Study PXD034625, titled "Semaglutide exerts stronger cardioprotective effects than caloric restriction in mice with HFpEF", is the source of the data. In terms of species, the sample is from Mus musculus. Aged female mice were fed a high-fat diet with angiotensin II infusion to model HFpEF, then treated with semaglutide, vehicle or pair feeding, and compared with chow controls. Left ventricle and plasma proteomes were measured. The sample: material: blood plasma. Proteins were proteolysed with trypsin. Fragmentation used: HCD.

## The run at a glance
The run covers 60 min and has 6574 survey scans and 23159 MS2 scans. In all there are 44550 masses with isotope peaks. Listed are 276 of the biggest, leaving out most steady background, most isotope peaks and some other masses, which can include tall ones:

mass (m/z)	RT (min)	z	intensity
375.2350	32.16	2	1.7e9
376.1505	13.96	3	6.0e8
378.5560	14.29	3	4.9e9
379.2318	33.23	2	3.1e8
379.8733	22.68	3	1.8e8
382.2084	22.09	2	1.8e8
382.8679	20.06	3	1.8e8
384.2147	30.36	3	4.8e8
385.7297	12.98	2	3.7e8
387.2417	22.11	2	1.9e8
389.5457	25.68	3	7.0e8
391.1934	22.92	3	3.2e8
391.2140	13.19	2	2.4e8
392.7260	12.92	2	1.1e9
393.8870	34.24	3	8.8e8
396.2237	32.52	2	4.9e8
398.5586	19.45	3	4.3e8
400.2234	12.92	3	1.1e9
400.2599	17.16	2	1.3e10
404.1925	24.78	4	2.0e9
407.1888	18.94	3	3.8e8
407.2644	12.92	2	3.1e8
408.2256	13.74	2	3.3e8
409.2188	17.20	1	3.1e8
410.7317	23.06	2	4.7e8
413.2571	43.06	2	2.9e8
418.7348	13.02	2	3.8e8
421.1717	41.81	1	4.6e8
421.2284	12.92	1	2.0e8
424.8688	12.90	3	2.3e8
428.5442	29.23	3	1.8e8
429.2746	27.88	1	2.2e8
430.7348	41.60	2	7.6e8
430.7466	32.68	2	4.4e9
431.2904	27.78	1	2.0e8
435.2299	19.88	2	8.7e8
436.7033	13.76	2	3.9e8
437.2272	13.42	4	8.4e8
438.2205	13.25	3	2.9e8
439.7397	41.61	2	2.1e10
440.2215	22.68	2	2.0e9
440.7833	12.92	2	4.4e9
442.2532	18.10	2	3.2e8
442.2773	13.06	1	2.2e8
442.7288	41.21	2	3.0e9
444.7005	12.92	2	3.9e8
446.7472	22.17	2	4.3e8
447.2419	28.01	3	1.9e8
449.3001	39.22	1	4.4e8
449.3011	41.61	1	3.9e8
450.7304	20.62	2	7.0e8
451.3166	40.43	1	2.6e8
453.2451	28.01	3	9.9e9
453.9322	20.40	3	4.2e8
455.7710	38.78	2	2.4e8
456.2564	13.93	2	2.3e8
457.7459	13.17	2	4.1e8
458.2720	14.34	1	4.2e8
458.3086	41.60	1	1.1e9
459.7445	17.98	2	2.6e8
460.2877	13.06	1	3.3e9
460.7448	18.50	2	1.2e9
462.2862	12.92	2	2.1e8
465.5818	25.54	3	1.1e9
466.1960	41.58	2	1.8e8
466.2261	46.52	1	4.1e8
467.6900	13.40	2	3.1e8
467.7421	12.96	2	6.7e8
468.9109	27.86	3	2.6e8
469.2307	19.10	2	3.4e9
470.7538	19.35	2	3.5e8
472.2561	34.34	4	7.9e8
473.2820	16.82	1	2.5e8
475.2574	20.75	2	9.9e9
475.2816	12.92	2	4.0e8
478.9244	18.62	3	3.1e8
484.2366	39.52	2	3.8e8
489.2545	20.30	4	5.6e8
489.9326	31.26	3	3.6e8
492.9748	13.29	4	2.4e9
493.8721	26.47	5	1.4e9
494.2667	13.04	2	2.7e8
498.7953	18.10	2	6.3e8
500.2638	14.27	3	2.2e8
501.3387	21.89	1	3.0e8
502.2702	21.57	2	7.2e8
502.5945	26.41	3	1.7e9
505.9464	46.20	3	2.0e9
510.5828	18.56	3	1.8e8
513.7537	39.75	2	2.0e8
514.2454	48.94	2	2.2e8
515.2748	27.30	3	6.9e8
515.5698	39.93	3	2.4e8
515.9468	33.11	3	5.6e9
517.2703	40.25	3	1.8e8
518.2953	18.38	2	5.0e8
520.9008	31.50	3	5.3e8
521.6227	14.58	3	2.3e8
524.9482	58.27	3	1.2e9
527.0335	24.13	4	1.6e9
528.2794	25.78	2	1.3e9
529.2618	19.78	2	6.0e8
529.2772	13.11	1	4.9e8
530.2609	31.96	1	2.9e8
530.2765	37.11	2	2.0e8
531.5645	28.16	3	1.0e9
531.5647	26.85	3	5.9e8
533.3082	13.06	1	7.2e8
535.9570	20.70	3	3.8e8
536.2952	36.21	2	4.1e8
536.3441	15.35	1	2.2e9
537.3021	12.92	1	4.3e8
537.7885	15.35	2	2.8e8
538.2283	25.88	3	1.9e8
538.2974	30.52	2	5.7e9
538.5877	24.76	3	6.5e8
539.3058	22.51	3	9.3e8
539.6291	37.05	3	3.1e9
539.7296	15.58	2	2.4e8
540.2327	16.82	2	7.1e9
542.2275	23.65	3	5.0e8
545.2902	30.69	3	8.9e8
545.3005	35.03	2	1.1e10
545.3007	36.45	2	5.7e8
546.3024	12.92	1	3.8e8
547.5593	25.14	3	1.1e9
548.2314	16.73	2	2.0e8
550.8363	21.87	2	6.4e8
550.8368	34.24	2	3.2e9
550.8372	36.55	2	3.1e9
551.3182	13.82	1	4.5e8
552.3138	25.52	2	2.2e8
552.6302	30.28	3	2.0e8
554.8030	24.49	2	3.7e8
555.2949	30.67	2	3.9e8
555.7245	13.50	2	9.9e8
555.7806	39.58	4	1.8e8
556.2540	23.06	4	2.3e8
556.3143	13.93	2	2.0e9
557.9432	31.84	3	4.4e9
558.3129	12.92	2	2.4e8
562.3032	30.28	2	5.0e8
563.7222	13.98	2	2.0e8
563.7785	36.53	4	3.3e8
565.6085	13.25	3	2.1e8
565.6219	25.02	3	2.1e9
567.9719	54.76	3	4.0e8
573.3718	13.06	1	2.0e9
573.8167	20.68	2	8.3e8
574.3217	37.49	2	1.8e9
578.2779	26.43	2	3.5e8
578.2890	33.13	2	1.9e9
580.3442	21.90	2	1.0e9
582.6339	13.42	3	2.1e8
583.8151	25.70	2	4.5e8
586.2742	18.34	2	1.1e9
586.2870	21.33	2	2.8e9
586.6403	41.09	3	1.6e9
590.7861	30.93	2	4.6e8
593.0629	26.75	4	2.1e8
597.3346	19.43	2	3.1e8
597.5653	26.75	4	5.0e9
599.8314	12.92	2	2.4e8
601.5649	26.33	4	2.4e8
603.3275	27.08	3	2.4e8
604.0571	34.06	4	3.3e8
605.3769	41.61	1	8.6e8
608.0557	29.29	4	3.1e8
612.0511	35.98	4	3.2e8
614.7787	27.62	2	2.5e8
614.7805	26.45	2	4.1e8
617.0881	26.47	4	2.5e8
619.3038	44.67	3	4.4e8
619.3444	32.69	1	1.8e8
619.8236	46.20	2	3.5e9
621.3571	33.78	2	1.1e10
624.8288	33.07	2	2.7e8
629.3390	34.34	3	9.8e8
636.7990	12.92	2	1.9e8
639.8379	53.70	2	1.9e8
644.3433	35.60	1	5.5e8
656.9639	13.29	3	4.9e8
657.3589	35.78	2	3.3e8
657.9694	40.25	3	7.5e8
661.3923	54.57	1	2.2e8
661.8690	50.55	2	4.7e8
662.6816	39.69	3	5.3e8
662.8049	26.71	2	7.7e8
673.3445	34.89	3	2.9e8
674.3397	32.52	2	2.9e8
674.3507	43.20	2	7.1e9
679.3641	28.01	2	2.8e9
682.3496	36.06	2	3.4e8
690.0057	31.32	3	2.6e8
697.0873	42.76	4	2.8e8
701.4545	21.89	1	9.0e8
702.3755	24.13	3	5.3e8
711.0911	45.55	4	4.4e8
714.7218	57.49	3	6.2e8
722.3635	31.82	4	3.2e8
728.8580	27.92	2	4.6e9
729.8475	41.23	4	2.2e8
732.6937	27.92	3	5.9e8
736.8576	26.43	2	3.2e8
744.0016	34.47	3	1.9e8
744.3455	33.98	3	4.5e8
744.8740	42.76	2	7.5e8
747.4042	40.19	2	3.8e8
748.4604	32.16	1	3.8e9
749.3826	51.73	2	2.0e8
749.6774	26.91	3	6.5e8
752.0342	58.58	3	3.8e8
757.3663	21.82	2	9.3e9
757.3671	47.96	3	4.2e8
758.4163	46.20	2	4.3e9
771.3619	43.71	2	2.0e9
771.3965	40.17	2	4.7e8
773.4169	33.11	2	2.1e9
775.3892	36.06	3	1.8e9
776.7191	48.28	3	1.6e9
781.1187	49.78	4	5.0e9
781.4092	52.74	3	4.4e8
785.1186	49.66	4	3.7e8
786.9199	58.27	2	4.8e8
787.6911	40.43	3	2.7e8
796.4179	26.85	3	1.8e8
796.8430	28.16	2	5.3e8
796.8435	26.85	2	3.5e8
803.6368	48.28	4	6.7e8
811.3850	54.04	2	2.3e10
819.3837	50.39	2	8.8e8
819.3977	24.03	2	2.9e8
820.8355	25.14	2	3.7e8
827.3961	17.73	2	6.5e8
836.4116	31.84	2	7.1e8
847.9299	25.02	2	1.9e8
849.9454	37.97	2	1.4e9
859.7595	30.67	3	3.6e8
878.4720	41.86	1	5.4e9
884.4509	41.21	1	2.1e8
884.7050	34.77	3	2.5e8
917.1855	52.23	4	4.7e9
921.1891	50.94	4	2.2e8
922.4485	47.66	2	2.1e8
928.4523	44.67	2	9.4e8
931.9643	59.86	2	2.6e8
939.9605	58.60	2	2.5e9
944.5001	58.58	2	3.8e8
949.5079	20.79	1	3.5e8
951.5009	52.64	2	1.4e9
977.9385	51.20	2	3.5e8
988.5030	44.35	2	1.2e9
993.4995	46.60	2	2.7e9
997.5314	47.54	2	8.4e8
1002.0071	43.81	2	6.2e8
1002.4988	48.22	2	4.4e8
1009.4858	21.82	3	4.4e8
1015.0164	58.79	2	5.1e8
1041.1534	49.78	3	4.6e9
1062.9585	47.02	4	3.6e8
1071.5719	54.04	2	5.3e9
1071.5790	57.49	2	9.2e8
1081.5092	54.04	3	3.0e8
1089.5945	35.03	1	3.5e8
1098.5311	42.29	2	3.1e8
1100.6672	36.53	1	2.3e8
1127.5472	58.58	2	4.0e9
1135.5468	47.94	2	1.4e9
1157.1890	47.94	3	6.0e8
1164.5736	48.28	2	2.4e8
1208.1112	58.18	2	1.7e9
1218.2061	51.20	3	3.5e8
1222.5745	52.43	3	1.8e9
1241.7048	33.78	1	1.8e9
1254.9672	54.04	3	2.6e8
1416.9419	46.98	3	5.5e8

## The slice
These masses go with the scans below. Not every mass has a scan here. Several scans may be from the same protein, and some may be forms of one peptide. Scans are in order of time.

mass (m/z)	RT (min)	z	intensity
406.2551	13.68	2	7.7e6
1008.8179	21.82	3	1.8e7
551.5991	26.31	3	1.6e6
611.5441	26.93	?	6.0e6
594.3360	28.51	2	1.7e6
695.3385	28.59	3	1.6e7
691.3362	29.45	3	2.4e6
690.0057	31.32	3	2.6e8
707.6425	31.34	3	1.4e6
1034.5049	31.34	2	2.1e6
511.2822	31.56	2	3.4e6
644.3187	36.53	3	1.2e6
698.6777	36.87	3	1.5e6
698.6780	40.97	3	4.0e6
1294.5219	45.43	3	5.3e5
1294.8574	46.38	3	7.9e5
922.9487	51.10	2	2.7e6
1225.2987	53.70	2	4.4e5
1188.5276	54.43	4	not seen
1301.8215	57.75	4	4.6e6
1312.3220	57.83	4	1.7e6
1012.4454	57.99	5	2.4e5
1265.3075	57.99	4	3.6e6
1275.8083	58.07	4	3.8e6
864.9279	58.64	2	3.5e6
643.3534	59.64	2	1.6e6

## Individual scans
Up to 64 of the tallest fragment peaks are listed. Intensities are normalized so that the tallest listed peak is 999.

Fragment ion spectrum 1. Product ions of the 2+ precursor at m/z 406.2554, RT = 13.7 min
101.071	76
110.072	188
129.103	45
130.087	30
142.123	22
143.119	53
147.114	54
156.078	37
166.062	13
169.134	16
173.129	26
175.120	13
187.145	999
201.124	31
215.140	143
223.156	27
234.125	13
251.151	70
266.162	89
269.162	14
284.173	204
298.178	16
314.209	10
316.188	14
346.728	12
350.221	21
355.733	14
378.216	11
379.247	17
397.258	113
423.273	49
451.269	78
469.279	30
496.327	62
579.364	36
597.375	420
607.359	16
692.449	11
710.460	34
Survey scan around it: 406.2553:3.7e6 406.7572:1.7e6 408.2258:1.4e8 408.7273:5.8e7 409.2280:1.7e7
Fragment matches: 147.114 y1 +K, 284.173 y2 +H, 397.258 y3 +L, 496.327 y4 +V, 597.375 y5 +T, 710.460 y6 +L, 355.733 y6^2, 215.140 b2 +TL, 316.188 b3 +T, 129.103 y1-H2O, 130.087 y1-NH3, 266.162 y2-H2O, 379.247 y3-H2O, 579.364 y5-H2O, 692.449 y6-H2O, 346.728 y6-H2O^2, 298.178 b3-H2O, 187.145 a2, 173.129 internal TV-CO, 201.124 internal TV, 223.156 internal LH-CO, 251.151 internal LH, 314.209 internal LTV, 350.221 internal VLH, 451.269 internal TVLH, 110.072 imm. H
Hits:
1. TLTVLHK 99%

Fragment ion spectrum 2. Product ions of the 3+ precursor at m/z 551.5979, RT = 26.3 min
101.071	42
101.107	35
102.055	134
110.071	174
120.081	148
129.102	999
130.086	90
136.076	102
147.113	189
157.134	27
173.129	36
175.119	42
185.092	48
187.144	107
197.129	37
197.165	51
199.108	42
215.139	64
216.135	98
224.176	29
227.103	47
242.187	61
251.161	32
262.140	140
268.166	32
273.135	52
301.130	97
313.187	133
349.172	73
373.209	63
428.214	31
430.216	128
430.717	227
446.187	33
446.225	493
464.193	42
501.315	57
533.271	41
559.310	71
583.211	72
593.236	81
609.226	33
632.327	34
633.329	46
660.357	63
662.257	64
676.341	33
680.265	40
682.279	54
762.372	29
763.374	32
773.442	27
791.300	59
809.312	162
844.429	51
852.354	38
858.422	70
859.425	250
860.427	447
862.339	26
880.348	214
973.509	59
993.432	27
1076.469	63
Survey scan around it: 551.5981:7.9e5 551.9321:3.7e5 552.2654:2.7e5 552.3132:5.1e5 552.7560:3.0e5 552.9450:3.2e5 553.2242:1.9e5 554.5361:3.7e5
Fragment matches: 262.140 y2 +KD, 349.172 y3 +S, 446.225 y4 +P, 559.310 y5 +I, 660.357 y6 +T, 773.442 y7 +L, 301.130 b2 +HY, 464.193 b3 +Y, 593.236 b4 +E, 680.265 b5 +S, 809.312 b6 +E, 880.348 b7 +A, 993.432 b8 +L, 428.214 y4-H2O, 446.187 b3-H2O, 662.257 b5-H2O, 791.300 b6-H2O, 862.339 b7-H2O, 1076.469 b9-H2O, 273.135 a2, 852.354 a7, 313.187 internal PSK, 101.107 imm. K, 102.055 imm. E, 110.071 imm. H, 136.076 imm. Y
Hits:
1. HYYESEALTIPSKD 99%

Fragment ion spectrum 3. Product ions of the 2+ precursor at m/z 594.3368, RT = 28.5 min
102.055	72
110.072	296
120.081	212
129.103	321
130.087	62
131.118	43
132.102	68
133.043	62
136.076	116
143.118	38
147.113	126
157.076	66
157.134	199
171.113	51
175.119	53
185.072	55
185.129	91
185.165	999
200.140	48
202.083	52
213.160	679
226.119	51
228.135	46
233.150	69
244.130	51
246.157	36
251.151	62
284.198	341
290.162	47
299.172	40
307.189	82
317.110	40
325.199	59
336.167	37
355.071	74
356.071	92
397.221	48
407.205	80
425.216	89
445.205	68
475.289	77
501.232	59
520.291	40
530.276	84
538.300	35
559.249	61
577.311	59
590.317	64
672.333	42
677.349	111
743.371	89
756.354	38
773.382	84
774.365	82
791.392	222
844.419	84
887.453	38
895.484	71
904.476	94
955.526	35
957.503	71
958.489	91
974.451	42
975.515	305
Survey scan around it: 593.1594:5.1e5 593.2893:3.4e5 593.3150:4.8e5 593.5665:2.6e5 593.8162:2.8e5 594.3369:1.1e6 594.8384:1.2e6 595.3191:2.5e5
Fragment matches: 132.102 y1 +L, 233.150 y2 +T, 475.289 y4 +KN, 590.317 y5 +D, 677.349 y6 +S, 791.392 y7 +N, 904.476 y8 +L, 975.515 y9 +A, 213.160 b2 +LV, 284.198 b3 +A, 955.526 b9, 773.382 y7-H2O, 774.365 y7-NH3, 887.453 y8-NH3, 957.503 y9-H2O, 958.489 y9-NH3, 185.165 a2, 143.118 internal VA-CO, 157.134 internal AL-CO, 171.113 internal VA, 185.129 internal AL, 200.140 internal LN-CO, 202.083 internal NS, 228.135 internal LN, 244.130 internal DK, 299.172 internal ALN, 317.110 internal NSD, 445.205 internal NSDK
Hits:
1. LVALNSDKNTL 99%

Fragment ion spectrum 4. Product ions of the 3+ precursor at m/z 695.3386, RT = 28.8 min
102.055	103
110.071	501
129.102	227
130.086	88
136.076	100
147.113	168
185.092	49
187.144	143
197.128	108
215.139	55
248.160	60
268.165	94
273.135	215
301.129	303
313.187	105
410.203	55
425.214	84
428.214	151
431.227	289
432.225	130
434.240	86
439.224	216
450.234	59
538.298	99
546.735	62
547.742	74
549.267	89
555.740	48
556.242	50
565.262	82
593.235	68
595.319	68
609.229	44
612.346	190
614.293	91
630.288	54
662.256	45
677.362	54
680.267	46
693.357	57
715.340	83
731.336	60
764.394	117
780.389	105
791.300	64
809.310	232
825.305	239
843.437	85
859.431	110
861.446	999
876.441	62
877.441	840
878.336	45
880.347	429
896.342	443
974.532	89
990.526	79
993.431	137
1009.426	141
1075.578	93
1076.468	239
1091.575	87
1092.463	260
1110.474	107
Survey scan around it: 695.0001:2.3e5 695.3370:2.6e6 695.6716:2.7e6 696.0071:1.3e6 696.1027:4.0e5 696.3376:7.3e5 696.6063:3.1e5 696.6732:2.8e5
Fragment matches: none
Hits: no reliable match

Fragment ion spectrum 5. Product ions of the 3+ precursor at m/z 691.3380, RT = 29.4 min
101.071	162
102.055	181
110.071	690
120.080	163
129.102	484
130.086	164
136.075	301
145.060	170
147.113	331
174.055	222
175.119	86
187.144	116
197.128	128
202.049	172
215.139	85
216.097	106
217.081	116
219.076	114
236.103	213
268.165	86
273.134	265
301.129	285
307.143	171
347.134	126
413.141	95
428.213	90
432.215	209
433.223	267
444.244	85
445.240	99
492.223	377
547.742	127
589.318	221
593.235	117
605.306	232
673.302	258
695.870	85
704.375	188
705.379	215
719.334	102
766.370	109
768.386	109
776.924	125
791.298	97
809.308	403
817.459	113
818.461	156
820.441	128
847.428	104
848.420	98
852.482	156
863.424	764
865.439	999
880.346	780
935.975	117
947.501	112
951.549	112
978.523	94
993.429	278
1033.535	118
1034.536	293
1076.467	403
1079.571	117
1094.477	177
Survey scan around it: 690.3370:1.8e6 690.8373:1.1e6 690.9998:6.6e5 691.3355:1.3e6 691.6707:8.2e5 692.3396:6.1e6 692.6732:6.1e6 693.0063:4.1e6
Relative to scan 2, this peptide measures about 419.22 Da heavier. The peaks in common include that scan's b2, b4, b6, b7 and b8. Shifted by that mass: scan 2's y3 to 768.386 (y6 here), y4 to 865.439 (y7 here), y5 to 978.523 (y8 here), y6 to 1079.571 (y9 here).
Fragment matches: 147.113 y1 +K, 768.386 y6, 865.439 y7 +P, 433.223 y7^2, 978.523 y8 +I, 1079.571 y9 +T, 301.129 b2 +HY, 593.235 b4 +YE, 809.308 b6 +SE, 880.346 b7 +A, 993.429 b8 +L, 1094.477 b9 +T, 547.742 b9^2, 129.102 y1-H2O, 130.086 y1-NH3, 847.428 y7-H2O, 848.420 y7-NH3, 791.298 b6-H2O, 1076.467 b9-H2O, 273.134 a2, 187.144 internal LT-CO, 197.128 internal LT-H2O, 215.139 internal LT, 217.081 internal ES, 428.213 internal PSKD, 719.334 internal PSKDW(kyn)T, 102.055 imm. E, 110.071 imm. H, 136.075 imm. Y
Hits:
1. HYYESEALTIPSKDW(kyn)TK 75%

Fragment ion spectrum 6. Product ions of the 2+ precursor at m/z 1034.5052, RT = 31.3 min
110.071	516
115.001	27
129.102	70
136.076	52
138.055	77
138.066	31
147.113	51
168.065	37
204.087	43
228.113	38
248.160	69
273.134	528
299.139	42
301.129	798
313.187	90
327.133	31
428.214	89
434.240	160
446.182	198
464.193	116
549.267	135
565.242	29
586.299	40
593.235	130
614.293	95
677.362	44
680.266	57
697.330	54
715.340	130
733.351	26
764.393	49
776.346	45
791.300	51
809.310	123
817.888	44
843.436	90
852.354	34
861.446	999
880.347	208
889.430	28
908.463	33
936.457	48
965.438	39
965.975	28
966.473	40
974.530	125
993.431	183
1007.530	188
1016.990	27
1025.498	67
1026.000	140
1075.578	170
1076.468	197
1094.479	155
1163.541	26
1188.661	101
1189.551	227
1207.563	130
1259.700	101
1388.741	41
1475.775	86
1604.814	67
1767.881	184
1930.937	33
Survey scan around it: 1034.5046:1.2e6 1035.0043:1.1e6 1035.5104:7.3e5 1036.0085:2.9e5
Compared with scan 2, this peptide measures about 415.22 Da heavier. Recurring here: that scan's b2, b3, b4, b5, b6, b7 and b8. Moved by the same mass: that scan's y2 to 677.362 (y5 here), y3 to 764.393 (y6 here), y4 to 861.446 (y7 here), y5 to 974.530 (y8 here), y6 to 1075.578 (y9 here).
Fragment matches: 147.113 y1 +K, 248.160 y2 +T, 434.240 y3 +W, 549.267 y4 +D, 677.362 y5 +K, 764.393 y6 +S, 861.446 y7 +P, 974.530 y8 +I, 1075.578 y9 +T, 1188.661 y10 +L, 1259.700 y11 +A, 1388.741 y12 +E, 1475.775 y13 +S, 1604.814 y14 +E, 1767.881 y15 +Y, 1930.937 y16 +Y, 965.975 y16^2, 301.129 b2 +HY, 464.193 b3 +Y, 593.235 b4 +E, 680.266 b5 +S, 809.310 b6 +E, 880.347 b7 +A, 993.431 b8 +L, 1094.479 b9 +T, 1207.563 b10 +I, 817.888 b14^2, 129.102 y1-H2O, 843.436 y7-H2O, 446.182 b3-H2O, 791.300 b6-H2O, 1076.468 b9-H2O, 1189.551 b10-H2O, 273.134 a2, 565.242 a4, 852.354 a7, 965.438 a8, 1025.498 parent-H2O^2, 1026.000 parent-NH3^2, 299.139 internal YY-CO, 313.187 internal PSK, 327.133 internal YY, 428.214 internal PSKD, 614.293 internal PSKDW, 715.340 internal PSKDWT, 110.071 imm. H, 136.076 imm. Y, 966.473 y16^2 M+1
Hits:
1. HYYESEALTIPSKDWTK 99%

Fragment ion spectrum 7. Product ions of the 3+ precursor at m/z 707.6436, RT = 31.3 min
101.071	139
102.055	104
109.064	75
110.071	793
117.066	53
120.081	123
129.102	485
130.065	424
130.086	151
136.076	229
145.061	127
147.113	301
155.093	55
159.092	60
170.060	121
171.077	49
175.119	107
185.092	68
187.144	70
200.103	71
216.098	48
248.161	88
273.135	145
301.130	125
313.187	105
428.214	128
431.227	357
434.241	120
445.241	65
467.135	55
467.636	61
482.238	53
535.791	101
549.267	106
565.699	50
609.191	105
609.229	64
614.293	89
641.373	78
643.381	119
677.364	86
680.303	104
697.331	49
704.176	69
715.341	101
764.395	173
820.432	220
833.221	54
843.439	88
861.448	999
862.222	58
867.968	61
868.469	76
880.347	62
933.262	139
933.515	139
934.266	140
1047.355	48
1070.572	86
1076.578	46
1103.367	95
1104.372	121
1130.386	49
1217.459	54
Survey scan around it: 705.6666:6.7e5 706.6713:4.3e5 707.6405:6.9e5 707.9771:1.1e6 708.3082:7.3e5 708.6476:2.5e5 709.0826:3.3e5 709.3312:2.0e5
Relative to scan 6, this peptide measures about 52.91 Da heavier. Recurring here: that scan's b2, y1, y2, y3, y4, y5, y6 and y7. Shifted by that mass: that scan's b6 to 862.222, b7 to 933.262.
Fragment matches: 147.113 y1 +K, 248.161 y2 +T, 434.241 y3 +W, 549.267 y4 +D, 677.364 y5 +K, 764.395 y6 +S, 861.448 y7 +P, 431.227 y7^2, 301.130 b2 +HY, 862.222 b6, 933.262 b7 +A, 467.135 b7^2, 129.102 y1-H2O, 130.086 y1-NH3, 843.439 y7-H2O, 273.135 a2, 185.092 internal PS, 313.187 internal PSK, 428.214 internal PSKD, 614.293 internal PSKDW, 715.341 internal PSKDWT, 102.055 imm. E, 110.071 imm. H, 136.076 imm. Y, 159.092 imm. W, 467.636 b7^2 M+1, 934.266 b7 M+1
Hits:
1. HYYESEALTIPSKDWTK, carrying an iron(III) ion in place of three protons (+52.911 Da) at an undetermined site 90%

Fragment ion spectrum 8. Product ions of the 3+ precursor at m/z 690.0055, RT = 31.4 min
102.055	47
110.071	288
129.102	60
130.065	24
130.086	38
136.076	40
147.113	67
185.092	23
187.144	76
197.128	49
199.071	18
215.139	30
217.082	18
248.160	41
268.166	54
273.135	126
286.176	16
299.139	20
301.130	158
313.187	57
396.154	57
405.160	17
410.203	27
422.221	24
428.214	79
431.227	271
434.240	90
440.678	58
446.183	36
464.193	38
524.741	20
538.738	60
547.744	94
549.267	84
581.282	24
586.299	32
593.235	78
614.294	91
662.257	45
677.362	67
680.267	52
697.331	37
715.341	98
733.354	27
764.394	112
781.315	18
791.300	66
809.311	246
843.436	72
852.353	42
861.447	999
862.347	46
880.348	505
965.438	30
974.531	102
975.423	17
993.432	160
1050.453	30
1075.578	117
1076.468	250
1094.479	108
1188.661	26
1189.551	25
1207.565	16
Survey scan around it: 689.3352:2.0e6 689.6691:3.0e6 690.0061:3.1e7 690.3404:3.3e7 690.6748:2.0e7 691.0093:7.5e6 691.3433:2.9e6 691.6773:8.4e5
The same neutral mass as scan 6, in a different charge state and at about the same time. Shared peaks include scan 6's y3, y4, y5, y6, y7, y8, y9 and y10.
Fragment matches: 147.113 y1 +K, 248.160 y2 +T, 434.240 y3 +W, 549.267 y4 +D, 677.362 y5 +K, 764.394 y6 +S, 861.447 y7 +P, 431.227 y7^2, 974.531 y8 +I, 1075.578 y9 +T, 1188.661 y10 +L, 301.130 b2 +HY, 464.193 b3 +Y, 593.235 b4 +E, 680.267 b5 +S, 809.311 b6 +E, 405.160 b6^2, 880.348 b7 +A, 440.678 b7^2, 993.432 b8 +L, 1094.479 b9 +T, 547.744 b9^2, 1207.565 b10 +I, 129.102 y1-H2O, 130.086 y1-NH3, 843.436 y7-H2O, 422.221 y7-H2O^2, 446.183 b3-H2O, 662.257 b5-H2O, 791.300 b6-H2O, 396.154 b6-H2O^2, 975.423 b8-H2O, 1076.468 b9-H2O, 538.738 b9-H2O^2, 1189.551 b10-H2O, 273.135 a2, 781.315 a6, 852.353 a7, 965.438 a8, 185.092 internal PS, 187.144 internal LT-CO, 197.128 internal LT-H2O, 199.071 internal ES-H2O, 215.139 internal LT, 217.082 internal ES, 268.166 internal ALT-H2O, 286.176 internal ALT, 313.187 internal PSK, 428.214 internal PSKD, 614.294 internal PSKDW, 715.341 internal PSKDWT, 102.055 imm. E, 110.071 imm. H, 136.076 imm. Y
Hits:
1. HYYESEALTIPSKDWTK 99%

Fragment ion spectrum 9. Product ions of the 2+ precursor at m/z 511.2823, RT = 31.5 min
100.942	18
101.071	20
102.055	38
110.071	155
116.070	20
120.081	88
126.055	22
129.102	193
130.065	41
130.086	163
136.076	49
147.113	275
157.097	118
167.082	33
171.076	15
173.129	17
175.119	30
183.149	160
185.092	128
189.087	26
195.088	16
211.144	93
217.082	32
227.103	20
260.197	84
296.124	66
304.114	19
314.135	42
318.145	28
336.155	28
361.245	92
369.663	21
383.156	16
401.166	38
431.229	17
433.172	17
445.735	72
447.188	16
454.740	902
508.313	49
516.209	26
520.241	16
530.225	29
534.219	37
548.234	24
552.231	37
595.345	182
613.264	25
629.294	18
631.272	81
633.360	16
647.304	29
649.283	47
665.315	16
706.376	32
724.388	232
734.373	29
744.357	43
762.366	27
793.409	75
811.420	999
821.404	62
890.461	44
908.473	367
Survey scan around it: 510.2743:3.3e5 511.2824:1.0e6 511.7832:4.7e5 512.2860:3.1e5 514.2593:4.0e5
Fragment matches: 147.113 y1 +K, 260.197 y2 +L, 361.245 y3 +T, 508.313 y4 +F, 595.345 y5 +S, 724.388 y6 +E, 811.420 y7 +S, 908.473 y8 +P, 454.740 y8^2, 211.144 b2 +LP, 762.366 b7, 129.102 y1-H2O, 130.086 y1-NH3, 706.376 y6-H2O, 793.409 y7-H2O, 890.461 y8-H2O, 445.735 y8-H2O^2, 744.357 b7-H2O, 183.149 a2, 734.373 a7, 157.097 internal PS-CO, 167.082 internal PS-H2O, 185.092 internal PS, 189.087 internal SE-CO, 217.082 internal SE, 296.124 internal PSE-H2O, 304.114 internal SES, 314.135 internal PSE, 318.145 internal SFT-H2O, 336.155 internal SFT, 401.166 internal PSES, 548.234 internal PSESF, 649.283 internal PSESFT, 102.055 imm. E, 120.081 imm. F
Hits:
1. LPSESFTLK 99%

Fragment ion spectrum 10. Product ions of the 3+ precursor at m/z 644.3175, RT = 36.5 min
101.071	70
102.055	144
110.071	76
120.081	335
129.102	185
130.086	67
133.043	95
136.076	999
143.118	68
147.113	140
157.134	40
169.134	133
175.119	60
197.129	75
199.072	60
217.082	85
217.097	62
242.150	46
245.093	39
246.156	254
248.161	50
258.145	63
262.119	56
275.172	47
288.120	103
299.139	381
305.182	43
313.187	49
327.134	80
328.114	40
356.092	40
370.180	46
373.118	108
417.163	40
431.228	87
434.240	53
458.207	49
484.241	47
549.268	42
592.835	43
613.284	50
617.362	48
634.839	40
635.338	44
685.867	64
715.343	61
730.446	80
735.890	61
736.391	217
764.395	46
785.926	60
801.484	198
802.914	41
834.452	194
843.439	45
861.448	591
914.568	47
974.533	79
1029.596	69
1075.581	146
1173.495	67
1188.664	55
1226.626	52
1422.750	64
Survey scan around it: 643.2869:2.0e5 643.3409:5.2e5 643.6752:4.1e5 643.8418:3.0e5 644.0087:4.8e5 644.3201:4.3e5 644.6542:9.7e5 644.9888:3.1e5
Relative to scan 8, this peptide measures about 137.06 Da lighter. The peaks in common include scan 8's y3, y4, y6, y7, y7^2, y8, y9 and y10. Moved by the same mass: scan 8's b3 to 327.134 (b2 here).
Fragment matches: 147.113 y1 +K, 248.161 y2 +T, 434.240 y3 +W, 549.268 y4 +D, 764.395 y6 +SK, 861.448 y7 +P, 431.228 y7^2, 974.533 y8 +I, 1075.581 y9 +T, 1188.664 y10 +L, 802.914 y14^2, 327.134 b2 +YY, 129.102 y1-H2O, 130.086 y1-NH3, 843.439 y7-H2O, 685.867 y12-H2O^2, 299.139 a2, 199.072 internal ES-H2O, 217.082 internal ES, 288.120 internal SEA, 313.187 internal PSK, 417.163 internal ESEA, 715.343 internal PSKDWT, 102.055 imm. E, 136.076 imm. Y
Hits:
1. YYESEALTIPSKDWTK 99%

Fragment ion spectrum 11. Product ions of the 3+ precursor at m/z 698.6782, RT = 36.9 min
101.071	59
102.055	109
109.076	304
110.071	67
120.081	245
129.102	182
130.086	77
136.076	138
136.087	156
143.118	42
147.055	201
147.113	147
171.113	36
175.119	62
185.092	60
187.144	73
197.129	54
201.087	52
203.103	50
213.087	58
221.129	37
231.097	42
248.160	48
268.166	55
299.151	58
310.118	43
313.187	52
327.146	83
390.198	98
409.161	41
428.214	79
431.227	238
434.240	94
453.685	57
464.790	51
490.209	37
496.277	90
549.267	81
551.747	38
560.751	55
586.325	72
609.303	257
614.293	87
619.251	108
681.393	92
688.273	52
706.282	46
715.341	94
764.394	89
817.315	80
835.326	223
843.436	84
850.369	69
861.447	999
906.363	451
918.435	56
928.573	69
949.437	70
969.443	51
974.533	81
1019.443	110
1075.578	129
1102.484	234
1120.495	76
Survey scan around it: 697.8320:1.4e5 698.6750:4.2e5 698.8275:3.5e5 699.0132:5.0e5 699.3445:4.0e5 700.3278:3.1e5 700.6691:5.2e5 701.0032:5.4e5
Relative to scan 6, the neutral mass is about 26.02 Da heavier. Shared peaks include that scan's y1, y2, y3, y4, y6, y7, y8 and y9. Shifted by that mass: that scan's b2 to 327.146, b3 to 490.209, b4 to 619.251, b5 to 706.282, b6 to 835.326.
Fragment matches: 147.113 y1 +K, 248.160 y2 +T, 434.240 y3 +W, 549.267 y4 +D, 764.394 y6 +SK, 861.447 y7 +P, 431.227 y7^2, 974.533 y8 +I, 1075.578 y9 +T, 327.146 b2 +(+26)-HY, 490.209 b3 +Y, 619.251 b4 +E, 706.282 b5 +S, 835.326 b6 +E, 906.363 b7 +A, 453.685 b7^2, 1019.443 b8 +L, 1120.495 b9 +T, 560.751 b9^2, 129.102 y1-H2O, 130.086 y1-NH3, 843.436 y7-H2O, 586.325 y10-NH3^2, 688.273 b5-H2O, 817.315 b6-H2O, 409.161 b6-H2O^2, 1102.484 b9-H2O, 551.747 b9-H2O^2, 136.087 a1, 299.151 a2, 185.092 internal PS, 201.087 internal EA, 313.187 internal PSK, 428.214 internal PSKD, 614.293 internal PSKDW, 715.341 internal PSKDWT, 102.055 imm. E, 110.071 imm. H, 136.076 imm. Y
Hits:
1. (+26)-HYYESEALTIPSKDWTK 75%

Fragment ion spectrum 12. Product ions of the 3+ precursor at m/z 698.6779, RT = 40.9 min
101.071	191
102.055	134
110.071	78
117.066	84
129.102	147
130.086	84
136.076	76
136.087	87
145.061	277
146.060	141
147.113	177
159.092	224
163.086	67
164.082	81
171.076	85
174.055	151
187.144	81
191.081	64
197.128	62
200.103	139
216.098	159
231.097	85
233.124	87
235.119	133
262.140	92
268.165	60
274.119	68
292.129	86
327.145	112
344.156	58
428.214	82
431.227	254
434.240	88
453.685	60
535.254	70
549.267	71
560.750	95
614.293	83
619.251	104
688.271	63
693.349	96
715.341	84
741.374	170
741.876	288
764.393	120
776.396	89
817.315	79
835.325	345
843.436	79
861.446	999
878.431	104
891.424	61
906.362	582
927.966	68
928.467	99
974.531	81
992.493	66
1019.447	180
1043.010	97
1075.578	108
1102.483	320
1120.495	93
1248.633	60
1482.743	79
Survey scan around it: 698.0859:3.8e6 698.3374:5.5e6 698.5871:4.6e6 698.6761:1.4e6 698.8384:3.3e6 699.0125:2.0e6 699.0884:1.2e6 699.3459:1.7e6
Relative to scan 6, this peptide measures about 26.02 Da heavier. Shared peaks include scan 6's y1, y3, y4, y6, y7, y8 and y9. Shifted by that mass: scan 6's b2 to 327.145, b4 to 619.251, b6 to 835.325, b7 to 906.362, b8 to 1019.447.
Fragment matches: 147.113 y1 +K, 434.240 y3 +WT, 549.267 y4 +D, 764.393 y6 +SK, 861.446 y7 +P, 431.227 y7^2, 974.531 y8 +I, 1075.578 y9 +T, 164.082 b1 +(+26)-H, 327.145 b2 +Y, 619.251 b4 +YE, 835.325 b6 +SE, 906.362 b7 +A, 453.685 b7^2, 1019.447 b8 +L, 1120.495 b9 +T, 560.750 b9^2, 129.102 y1-H2O, 130.086 y1-NH3, 843.436 y7-H2O, 688.271 b5-H2O, 817.315 b6-H2O, 1102.483 b9-H2O, 136.087 a1, 428.214 internal PSKD, 614.293 internal PSKDW, 715.341 internal PSKDWT, 102.055 imm. E, 110.071 imm. H, 136.076 imm. Y, 159.092 imm. W
Hits:
1. (+26)-HYYESEALTIPSKDWTK 75%

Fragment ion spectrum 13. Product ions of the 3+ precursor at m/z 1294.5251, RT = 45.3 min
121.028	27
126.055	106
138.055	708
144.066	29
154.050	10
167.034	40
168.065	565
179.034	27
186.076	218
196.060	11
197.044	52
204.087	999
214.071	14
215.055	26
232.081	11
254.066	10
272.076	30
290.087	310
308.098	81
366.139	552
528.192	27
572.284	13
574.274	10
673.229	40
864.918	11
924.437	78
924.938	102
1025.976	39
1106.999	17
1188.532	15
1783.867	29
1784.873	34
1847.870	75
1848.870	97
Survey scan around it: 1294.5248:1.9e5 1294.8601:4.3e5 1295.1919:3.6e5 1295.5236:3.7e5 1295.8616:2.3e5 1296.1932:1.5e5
Fragment matches: none
Hits: no peptide assigned

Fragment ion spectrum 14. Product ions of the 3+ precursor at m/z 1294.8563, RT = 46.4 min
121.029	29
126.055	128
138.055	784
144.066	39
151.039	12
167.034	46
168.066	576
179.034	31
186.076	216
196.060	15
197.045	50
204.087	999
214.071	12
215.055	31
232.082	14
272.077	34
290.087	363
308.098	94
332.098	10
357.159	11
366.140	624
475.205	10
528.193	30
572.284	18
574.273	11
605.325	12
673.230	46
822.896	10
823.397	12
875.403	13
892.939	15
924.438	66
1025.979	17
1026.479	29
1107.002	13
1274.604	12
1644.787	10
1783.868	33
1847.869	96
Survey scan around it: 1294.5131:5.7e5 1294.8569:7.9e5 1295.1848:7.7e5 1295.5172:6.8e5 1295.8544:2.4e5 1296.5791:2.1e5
Fragment matches: 572.284 y4, 475.205 b4, 574.273 b5 +V, 138.055 HexNAc fragment, 144.066 HexNAc fragment, 168.066 HexNAc-2H2O, 186.076 HexNAc-H2O, 204.087 HexNAc, 290.087 NeuGc-H2O, 308.098 NeuGc, 366.140 HexHexNAc, 528.193 Hex2HexNAc, 822.896 Y0^2, 924.438 Y1^2, 1025.979 Y2^2, 1107.002 Y3^2, 1644.787 Y0, 1847.869 Y1, 823.397 Y0^2 M+1, 1026.479 Y2^2 M+1
Hits:
1. VPM(ox)MVQSGN(HexNAc4Hex5NeuGc2)ISYFR at M+1 90%

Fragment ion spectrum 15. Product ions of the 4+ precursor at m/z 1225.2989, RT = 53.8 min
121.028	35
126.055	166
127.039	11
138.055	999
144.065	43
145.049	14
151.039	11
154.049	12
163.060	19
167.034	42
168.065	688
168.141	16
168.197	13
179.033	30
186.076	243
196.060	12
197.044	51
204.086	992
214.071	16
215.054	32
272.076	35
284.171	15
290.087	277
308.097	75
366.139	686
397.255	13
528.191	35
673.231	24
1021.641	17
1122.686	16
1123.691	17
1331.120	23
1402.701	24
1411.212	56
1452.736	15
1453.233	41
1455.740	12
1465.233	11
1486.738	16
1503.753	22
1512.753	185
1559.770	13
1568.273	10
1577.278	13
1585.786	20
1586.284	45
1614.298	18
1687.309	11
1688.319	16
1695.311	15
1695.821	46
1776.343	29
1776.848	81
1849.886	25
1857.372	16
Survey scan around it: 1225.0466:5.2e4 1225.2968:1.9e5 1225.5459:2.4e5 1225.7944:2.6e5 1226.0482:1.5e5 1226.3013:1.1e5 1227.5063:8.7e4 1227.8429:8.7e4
Fragment matches: none
Hits: not identified

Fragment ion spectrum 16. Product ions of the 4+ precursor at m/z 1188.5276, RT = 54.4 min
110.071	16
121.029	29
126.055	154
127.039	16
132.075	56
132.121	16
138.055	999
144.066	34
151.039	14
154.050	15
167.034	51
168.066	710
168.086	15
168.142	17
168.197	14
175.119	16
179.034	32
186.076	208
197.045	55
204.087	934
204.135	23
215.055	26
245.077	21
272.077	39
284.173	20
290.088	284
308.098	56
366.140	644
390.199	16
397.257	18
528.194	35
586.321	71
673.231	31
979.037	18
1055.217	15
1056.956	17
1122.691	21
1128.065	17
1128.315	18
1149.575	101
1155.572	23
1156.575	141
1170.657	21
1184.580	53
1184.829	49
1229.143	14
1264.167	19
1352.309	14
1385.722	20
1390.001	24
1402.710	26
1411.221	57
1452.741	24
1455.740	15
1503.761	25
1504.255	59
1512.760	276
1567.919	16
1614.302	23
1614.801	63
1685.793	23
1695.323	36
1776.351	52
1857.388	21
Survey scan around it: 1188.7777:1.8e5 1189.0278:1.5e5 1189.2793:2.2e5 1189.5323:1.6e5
Fragment matches: none
Hits: no confident match

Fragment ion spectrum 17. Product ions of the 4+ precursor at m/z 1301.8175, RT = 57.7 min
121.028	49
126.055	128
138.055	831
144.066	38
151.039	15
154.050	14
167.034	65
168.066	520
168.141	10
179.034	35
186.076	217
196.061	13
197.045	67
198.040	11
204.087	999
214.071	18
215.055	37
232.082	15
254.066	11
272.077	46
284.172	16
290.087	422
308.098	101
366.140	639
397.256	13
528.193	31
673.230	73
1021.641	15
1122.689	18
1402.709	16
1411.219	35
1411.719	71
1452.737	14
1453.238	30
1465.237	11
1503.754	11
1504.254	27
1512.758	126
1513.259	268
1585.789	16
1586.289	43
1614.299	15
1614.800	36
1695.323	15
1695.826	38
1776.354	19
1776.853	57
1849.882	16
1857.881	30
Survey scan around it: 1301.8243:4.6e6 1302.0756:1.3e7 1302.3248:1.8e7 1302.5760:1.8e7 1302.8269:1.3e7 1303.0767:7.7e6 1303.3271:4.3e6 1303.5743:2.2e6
Fragment matches: none
Hits: no reliable match

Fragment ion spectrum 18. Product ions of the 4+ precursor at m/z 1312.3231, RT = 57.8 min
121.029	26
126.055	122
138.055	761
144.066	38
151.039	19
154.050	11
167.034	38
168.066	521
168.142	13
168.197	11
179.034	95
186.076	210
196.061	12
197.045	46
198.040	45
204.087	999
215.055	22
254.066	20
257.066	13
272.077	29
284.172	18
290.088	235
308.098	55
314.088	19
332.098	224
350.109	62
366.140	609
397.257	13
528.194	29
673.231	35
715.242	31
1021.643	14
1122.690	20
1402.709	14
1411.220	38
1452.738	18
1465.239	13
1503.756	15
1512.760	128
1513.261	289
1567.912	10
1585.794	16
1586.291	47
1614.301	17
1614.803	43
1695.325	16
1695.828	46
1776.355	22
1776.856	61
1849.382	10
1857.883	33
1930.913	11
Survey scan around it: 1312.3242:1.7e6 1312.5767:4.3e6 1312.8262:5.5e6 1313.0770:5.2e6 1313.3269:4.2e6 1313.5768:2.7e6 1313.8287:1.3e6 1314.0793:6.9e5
Fragment matches: 284.172 y2 +HK, 397.257 y3 +L, 1021.643 y9, 1122.690 y10 +T, 1567.912 y14, 138.055 HexNAc fragment, 144.066 HexNAc fragment, 168.066 HexNAc-2H2O, 186.076 HexNAc-H2O, 204.087 HexNAc, 290.088 NeuGc-H2O, 308.098 NeuGc, 366.140 HexHexNAc, 528.194 Hex2HexNAc, 1411.220 Y0^2, 1512.760 Y1^2, 1585.794 Y1+Fuc^2, 1614.301 Y2^2, 1695.325 Y3^2, 1776.355 Y4^2, 1513.261 Y1^2 M+1, 1586.291 Y1+Fuc^2 M+1, 1614.803 Y2^2 M+1, 1695.828 Y3^2 M+1, 1776.856 Y4^2 M+1
Hits:
1. DLFTN(HexNAc5Hex4Fuc1NeuGc2)QSDFADTTKDTPLTLTVLHK at M+1 90%

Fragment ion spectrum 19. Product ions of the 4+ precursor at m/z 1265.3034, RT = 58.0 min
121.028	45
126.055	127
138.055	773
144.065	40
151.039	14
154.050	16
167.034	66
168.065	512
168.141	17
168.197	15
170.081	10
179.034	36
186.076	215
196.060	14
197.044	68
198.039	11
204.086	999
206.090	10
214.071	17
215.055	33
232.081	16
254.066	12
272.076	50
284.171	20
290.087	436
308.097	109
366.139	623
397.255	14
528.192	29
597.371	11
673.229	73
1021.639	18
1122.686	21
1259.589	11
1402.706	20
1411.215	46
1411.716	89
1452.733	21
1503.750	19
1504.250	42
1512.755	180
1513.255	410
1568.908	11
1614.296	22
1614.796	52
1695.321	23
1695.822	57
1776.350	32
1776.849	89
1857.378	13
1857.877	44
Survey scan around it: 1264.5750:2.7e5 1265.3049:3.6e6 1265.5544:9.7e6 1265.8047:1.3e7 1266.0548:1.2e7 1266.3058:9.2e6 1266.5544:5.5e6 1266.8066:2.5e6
Fragment matches: 284.171 y2 +HK, 397.255 y3 +L, 597.371 y5 +TV, 1021.639 y9, 1122.686 y10 +T, 138.055 HexNAc fragment, 144.065 HexNAc fragment, 168.065 HexNAc-2H2O, 186.076 HexNAc-H2O, 204.086 HexNAc, 290.087 NeuGc-H2O, 308.097 NeuGc, 366.139 HexHexNAc, 528.192 Hex2HexNAc, 1411.215 Y0^2, 1512.755 Y1^2, 1614.296 Y2^2, 1695.321 Y3^2, 1776.350 Y4^2, 1857.378 Y5^2, 1411.716 Y0^2 M+1, 1513.255 Y1^2 M+1, 1614.796 Y2^2 M+1, 1695.822 Y3^2 M+1, 1776.849 Y4^2 M+1, 1857.877 Y5^2 M+1
Hits:
1. DLFTN(HexNAc4Hex5NeuGc2)QSDFADTTKDTPLTLTVLHK 90%

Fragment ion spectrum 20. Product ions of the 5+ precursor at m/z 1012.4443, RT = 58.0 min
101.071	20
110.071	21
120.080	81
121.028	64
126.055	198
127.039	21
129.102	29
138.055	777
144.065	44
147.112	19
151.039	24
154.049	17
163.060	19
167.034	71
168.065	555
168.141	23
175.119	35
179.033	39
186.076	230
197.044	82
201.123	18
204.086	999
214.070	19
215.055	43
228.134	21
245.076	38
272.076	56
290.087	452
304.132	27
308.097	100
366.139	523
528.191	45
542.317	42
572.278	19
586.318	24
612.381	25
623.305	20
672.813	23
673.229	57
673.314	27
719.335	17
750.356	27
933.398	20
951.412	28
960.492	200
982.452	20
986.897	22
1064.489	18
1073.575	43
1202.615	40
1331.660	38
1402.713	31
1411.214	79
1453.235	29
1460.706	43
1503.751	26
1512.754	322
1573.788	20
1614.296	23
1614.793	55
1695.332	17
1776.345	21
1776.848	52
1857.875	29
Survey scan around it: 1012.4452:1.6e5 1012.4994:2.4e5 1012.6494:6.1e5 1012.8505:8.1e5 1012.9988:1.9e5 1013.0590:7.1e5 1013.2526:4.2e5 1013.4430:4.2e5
Fragment matches: none
Hits: unassigned

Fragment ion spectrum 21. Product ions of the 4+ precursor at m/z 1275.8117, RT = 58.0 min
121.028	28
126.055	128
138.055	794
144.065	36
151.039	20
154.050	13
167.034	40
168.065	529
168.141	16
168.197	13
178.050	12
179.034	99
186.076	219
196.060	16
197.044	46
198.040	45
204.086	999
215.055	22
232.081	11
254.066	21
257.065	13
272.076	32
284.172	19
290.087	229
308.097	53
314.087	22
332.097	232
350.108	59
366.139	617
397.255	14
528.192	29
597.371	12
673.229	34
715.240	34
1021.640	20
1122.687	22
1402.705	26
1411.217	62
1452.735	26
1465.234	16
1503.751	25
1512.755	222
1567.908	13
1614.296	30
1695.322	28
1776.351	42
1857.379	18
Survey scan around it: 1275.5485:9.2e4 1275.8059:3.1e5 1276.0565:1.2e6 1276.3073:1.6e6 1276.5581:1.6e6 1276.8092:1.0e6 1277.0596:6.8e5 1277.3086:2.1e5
Fragment matches: 284.172 y2 +HK, 397.255 y3 +L, 597.371 y5 +TV, 1021.640 y9, 1122.687 y10 +T, 1567.908 y14, 138.055 HexNAc fragment, 144.065 HexNAc fragment, 168.065 HexNAc-2H2O, 186.076 HexNAc-H2O, 204.086 HexNAc, 290.087 NeuGc-H2O, 308.097 NeuGc, 366.139 HexHexNAc, 528.192 Hex2HexNAc, 1411.217 Y0^2, 1512.755 Y1^2, 1614.296 Y2^2, 1695.322 Y3^2, 1776.351 Y4^2, 1857.379 Y5^2
Hits:
1. DLFTN(HexNAc5Hex4NeuGc2)QSDFADTTKDTPLTLTVLHK at M+1 90%

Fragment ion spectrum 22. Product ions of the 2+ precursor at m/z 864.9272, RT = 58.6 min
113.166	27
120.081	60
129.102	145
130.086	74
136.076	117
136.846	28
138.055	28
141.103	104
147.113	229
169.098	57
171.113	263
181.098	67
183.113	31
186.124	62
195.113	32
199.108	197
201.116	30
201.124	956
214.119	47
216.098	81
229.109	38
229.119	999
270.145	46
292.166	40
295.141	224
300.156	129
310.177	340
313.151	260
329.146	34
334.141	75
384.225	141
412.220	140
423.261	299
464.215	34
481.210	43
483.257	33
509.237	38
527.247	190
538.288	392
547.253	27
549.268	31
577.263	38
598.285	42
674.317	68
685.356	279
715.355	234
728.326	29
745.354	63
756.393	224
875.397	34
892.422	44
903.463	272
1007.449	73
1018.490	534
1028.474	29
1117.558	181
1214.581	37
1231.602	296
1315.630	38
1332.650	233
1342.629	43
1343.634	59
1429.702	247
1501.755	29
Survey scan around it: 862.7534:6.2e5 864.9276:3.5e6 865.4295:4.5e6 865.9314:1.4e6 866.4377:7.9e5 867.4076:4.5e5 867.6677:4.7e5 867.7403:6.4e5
Fragment matches: 147.113 y1 +K, 310.177 y2 +Y, 423.261 y3 +L, 538.288 y4 +N(deam), 685.356 y5 +F, 756.393 y6 +A, 903.463 y7 +F, 1018.490 y8 +D, 1117.558 y9 +V, 1231.602 y10 +N, 1332.650 y11 +T, 1429.702 y12 +P, 715.355 y12^2, 229.119 b2 +DL, 300.156 b3 +A, 129.102 y1-H2O, 130.086 y1-NH3, 292.166 y2-H2O, 1214.581 y10-NH3, 1315.630 y11-NH3, 201.124 a2, 141.103 internal AP-CO, 169.098 internal AP, 171.113 internal PT-CO, 181.098 internal PT-H2O, 186.124 internal NV-CO, 199.108 internal PT, 214.119 internal NV, 216.098 internal TN, 270.145 internal APT, 295.141 internal PTN-H2O, 313.151 internal PTN, 329.146 internal NVD, 334.141 internal DFA, 412.220 internal PTNV, 481.210 internal DFAF, 527.247 internal PTNVD, 674.317 internal PTNVDF, 120.081 imm. F, 136.076 imm. Y
Hits:
1. DLAPTNVDFAFN(deam)LYK 99%

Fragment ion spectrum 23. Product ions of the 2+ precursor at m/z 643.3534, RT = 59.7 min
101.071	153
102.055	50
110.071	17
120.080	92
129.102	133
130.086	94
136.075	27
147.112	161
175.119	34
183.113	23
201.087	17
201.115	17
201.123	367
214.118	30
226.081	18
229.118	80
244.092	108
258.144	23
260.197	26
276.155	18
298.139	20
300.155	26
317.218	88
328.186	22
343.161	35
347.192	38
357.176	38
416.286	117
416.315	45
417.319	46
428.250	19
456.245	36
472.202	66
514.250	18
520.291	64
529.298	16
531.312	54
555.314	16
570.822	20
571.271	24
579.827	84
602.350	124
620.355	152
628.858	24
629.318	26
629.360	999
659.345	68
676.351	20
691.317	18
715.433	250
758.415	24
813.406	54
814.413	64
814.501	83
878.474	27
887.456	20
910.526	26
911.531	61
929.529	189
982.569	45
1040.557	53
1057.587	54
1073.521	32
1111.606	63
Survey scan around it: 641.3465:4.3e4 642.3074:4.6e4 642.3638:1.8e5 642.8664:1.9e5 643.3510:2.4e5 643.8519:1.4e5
Fragment matches: 147.112 y1 +K, 260.197 y2 +I, 317.218 y3 +G, 416.286 y4 +V, 531.312 y5 +D, 602.350 y6 +A, 715.433 y7 +L, 814.501 y8 +V, 929.529 y9 +D, 1057.587 y10 +Q, 529.298 y10^2, 229.118 b2 +DL, 357.176 b3 +Q, 472.202 b4 +D, 571.271 b5 +V, 129.102 y1-H2O, 130.086 y1-NH3, 1040.557 y10-NH3, 520.291 y10-H2O^2, 201.123 a2, 244.092 internal QD, 300.155 internal LAD, 328.186 internal DVL, 343.161 internal QDV, 456.245 internal LQDV, 101.071 imm. Q
Hits:
1. DLQDVLADVGIK 99%

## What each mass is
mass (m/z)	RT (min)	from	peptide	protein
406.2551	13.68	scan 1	TLTVLHK	Serpina6
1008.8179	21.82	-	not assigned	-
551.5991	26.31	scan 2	HYYESEALTIPSKD	Serpina6
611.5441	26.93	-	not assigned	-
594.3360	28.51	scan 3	LVALNSDKNTL	Serpina6
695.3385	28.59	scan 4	not assigned	-
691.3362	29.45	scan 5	HYYESEALTIPSKDW(kyn)TK (uncertain)	Serpina6, if the peptide is right
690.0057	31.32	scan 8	HYYESEALTIPSKDWTK	Serpina6
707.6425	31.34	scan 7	HYYESEALTIPSKDWTK + an iron(III) ion in place of three protons (+52.911 Da) (site open)	Serpina6
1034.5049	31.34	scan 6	HYYESEALTIPSKDWTK	Serpina6
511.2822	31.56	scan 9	LPSESFTLK	Serpina6
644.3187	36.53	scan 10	YYESEALTIPSKDWTK	Serpina6
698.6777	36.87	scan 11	(+26)-HYYESEALTIPSKDWTK (uncertain)	Serpina6, if the peptide is right
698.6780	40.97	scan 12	(+26)-HYYESEALTIPSKDWTK (uncertain)	Serpina6, if the peptide is right
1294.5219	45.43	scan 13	not assigned	-
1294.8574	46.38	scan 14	VPM(ox)MVQSGN(HexNAc4Hex5NeuGc2)ISYFR at M+1	Serpina6
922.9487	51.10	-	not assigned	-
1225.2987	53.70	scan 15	not assigned	-
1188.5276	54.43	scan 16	not assigned	-
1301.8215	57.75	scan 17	not assigned	-
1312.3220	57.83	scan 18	DLFTN(HexNAc5Hex4Fuc1NeuGc2)QSDFADTTKDTPLTLTVLHK at M+1	Serpina6
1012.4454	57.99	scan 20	not assigned	-
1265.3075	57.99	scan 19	DLFTN(HexNAc4Hex5NeuGc2)QSDFADTTKDTPLTLTVLHK	Serpina6
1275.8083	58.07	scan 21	DLFTN(HexNAc5Hex4NeuGc2)QSDFADTTKDTPLTLTVLHK at M+1	Serpina6
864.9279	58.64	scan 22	DLAPTNVDFAFN(deam)LYK	Serpina6
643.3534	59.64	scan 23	DLQDVLADVGIK	Serpina6

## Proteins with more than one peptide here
- Scans 1, 2, 3, 6, 7, 8, 9, 10, 14, 18, 19, 21, 22 and 23: 10 peptides of Corticosteroid-binding globulin (Serpina6, Q06770). These scans cover residues 33-47, 49-59, 142-158, 224-237, 304-340 and 362-370 of its 397 residues. Scans 5, 11 and 12 may belong here too.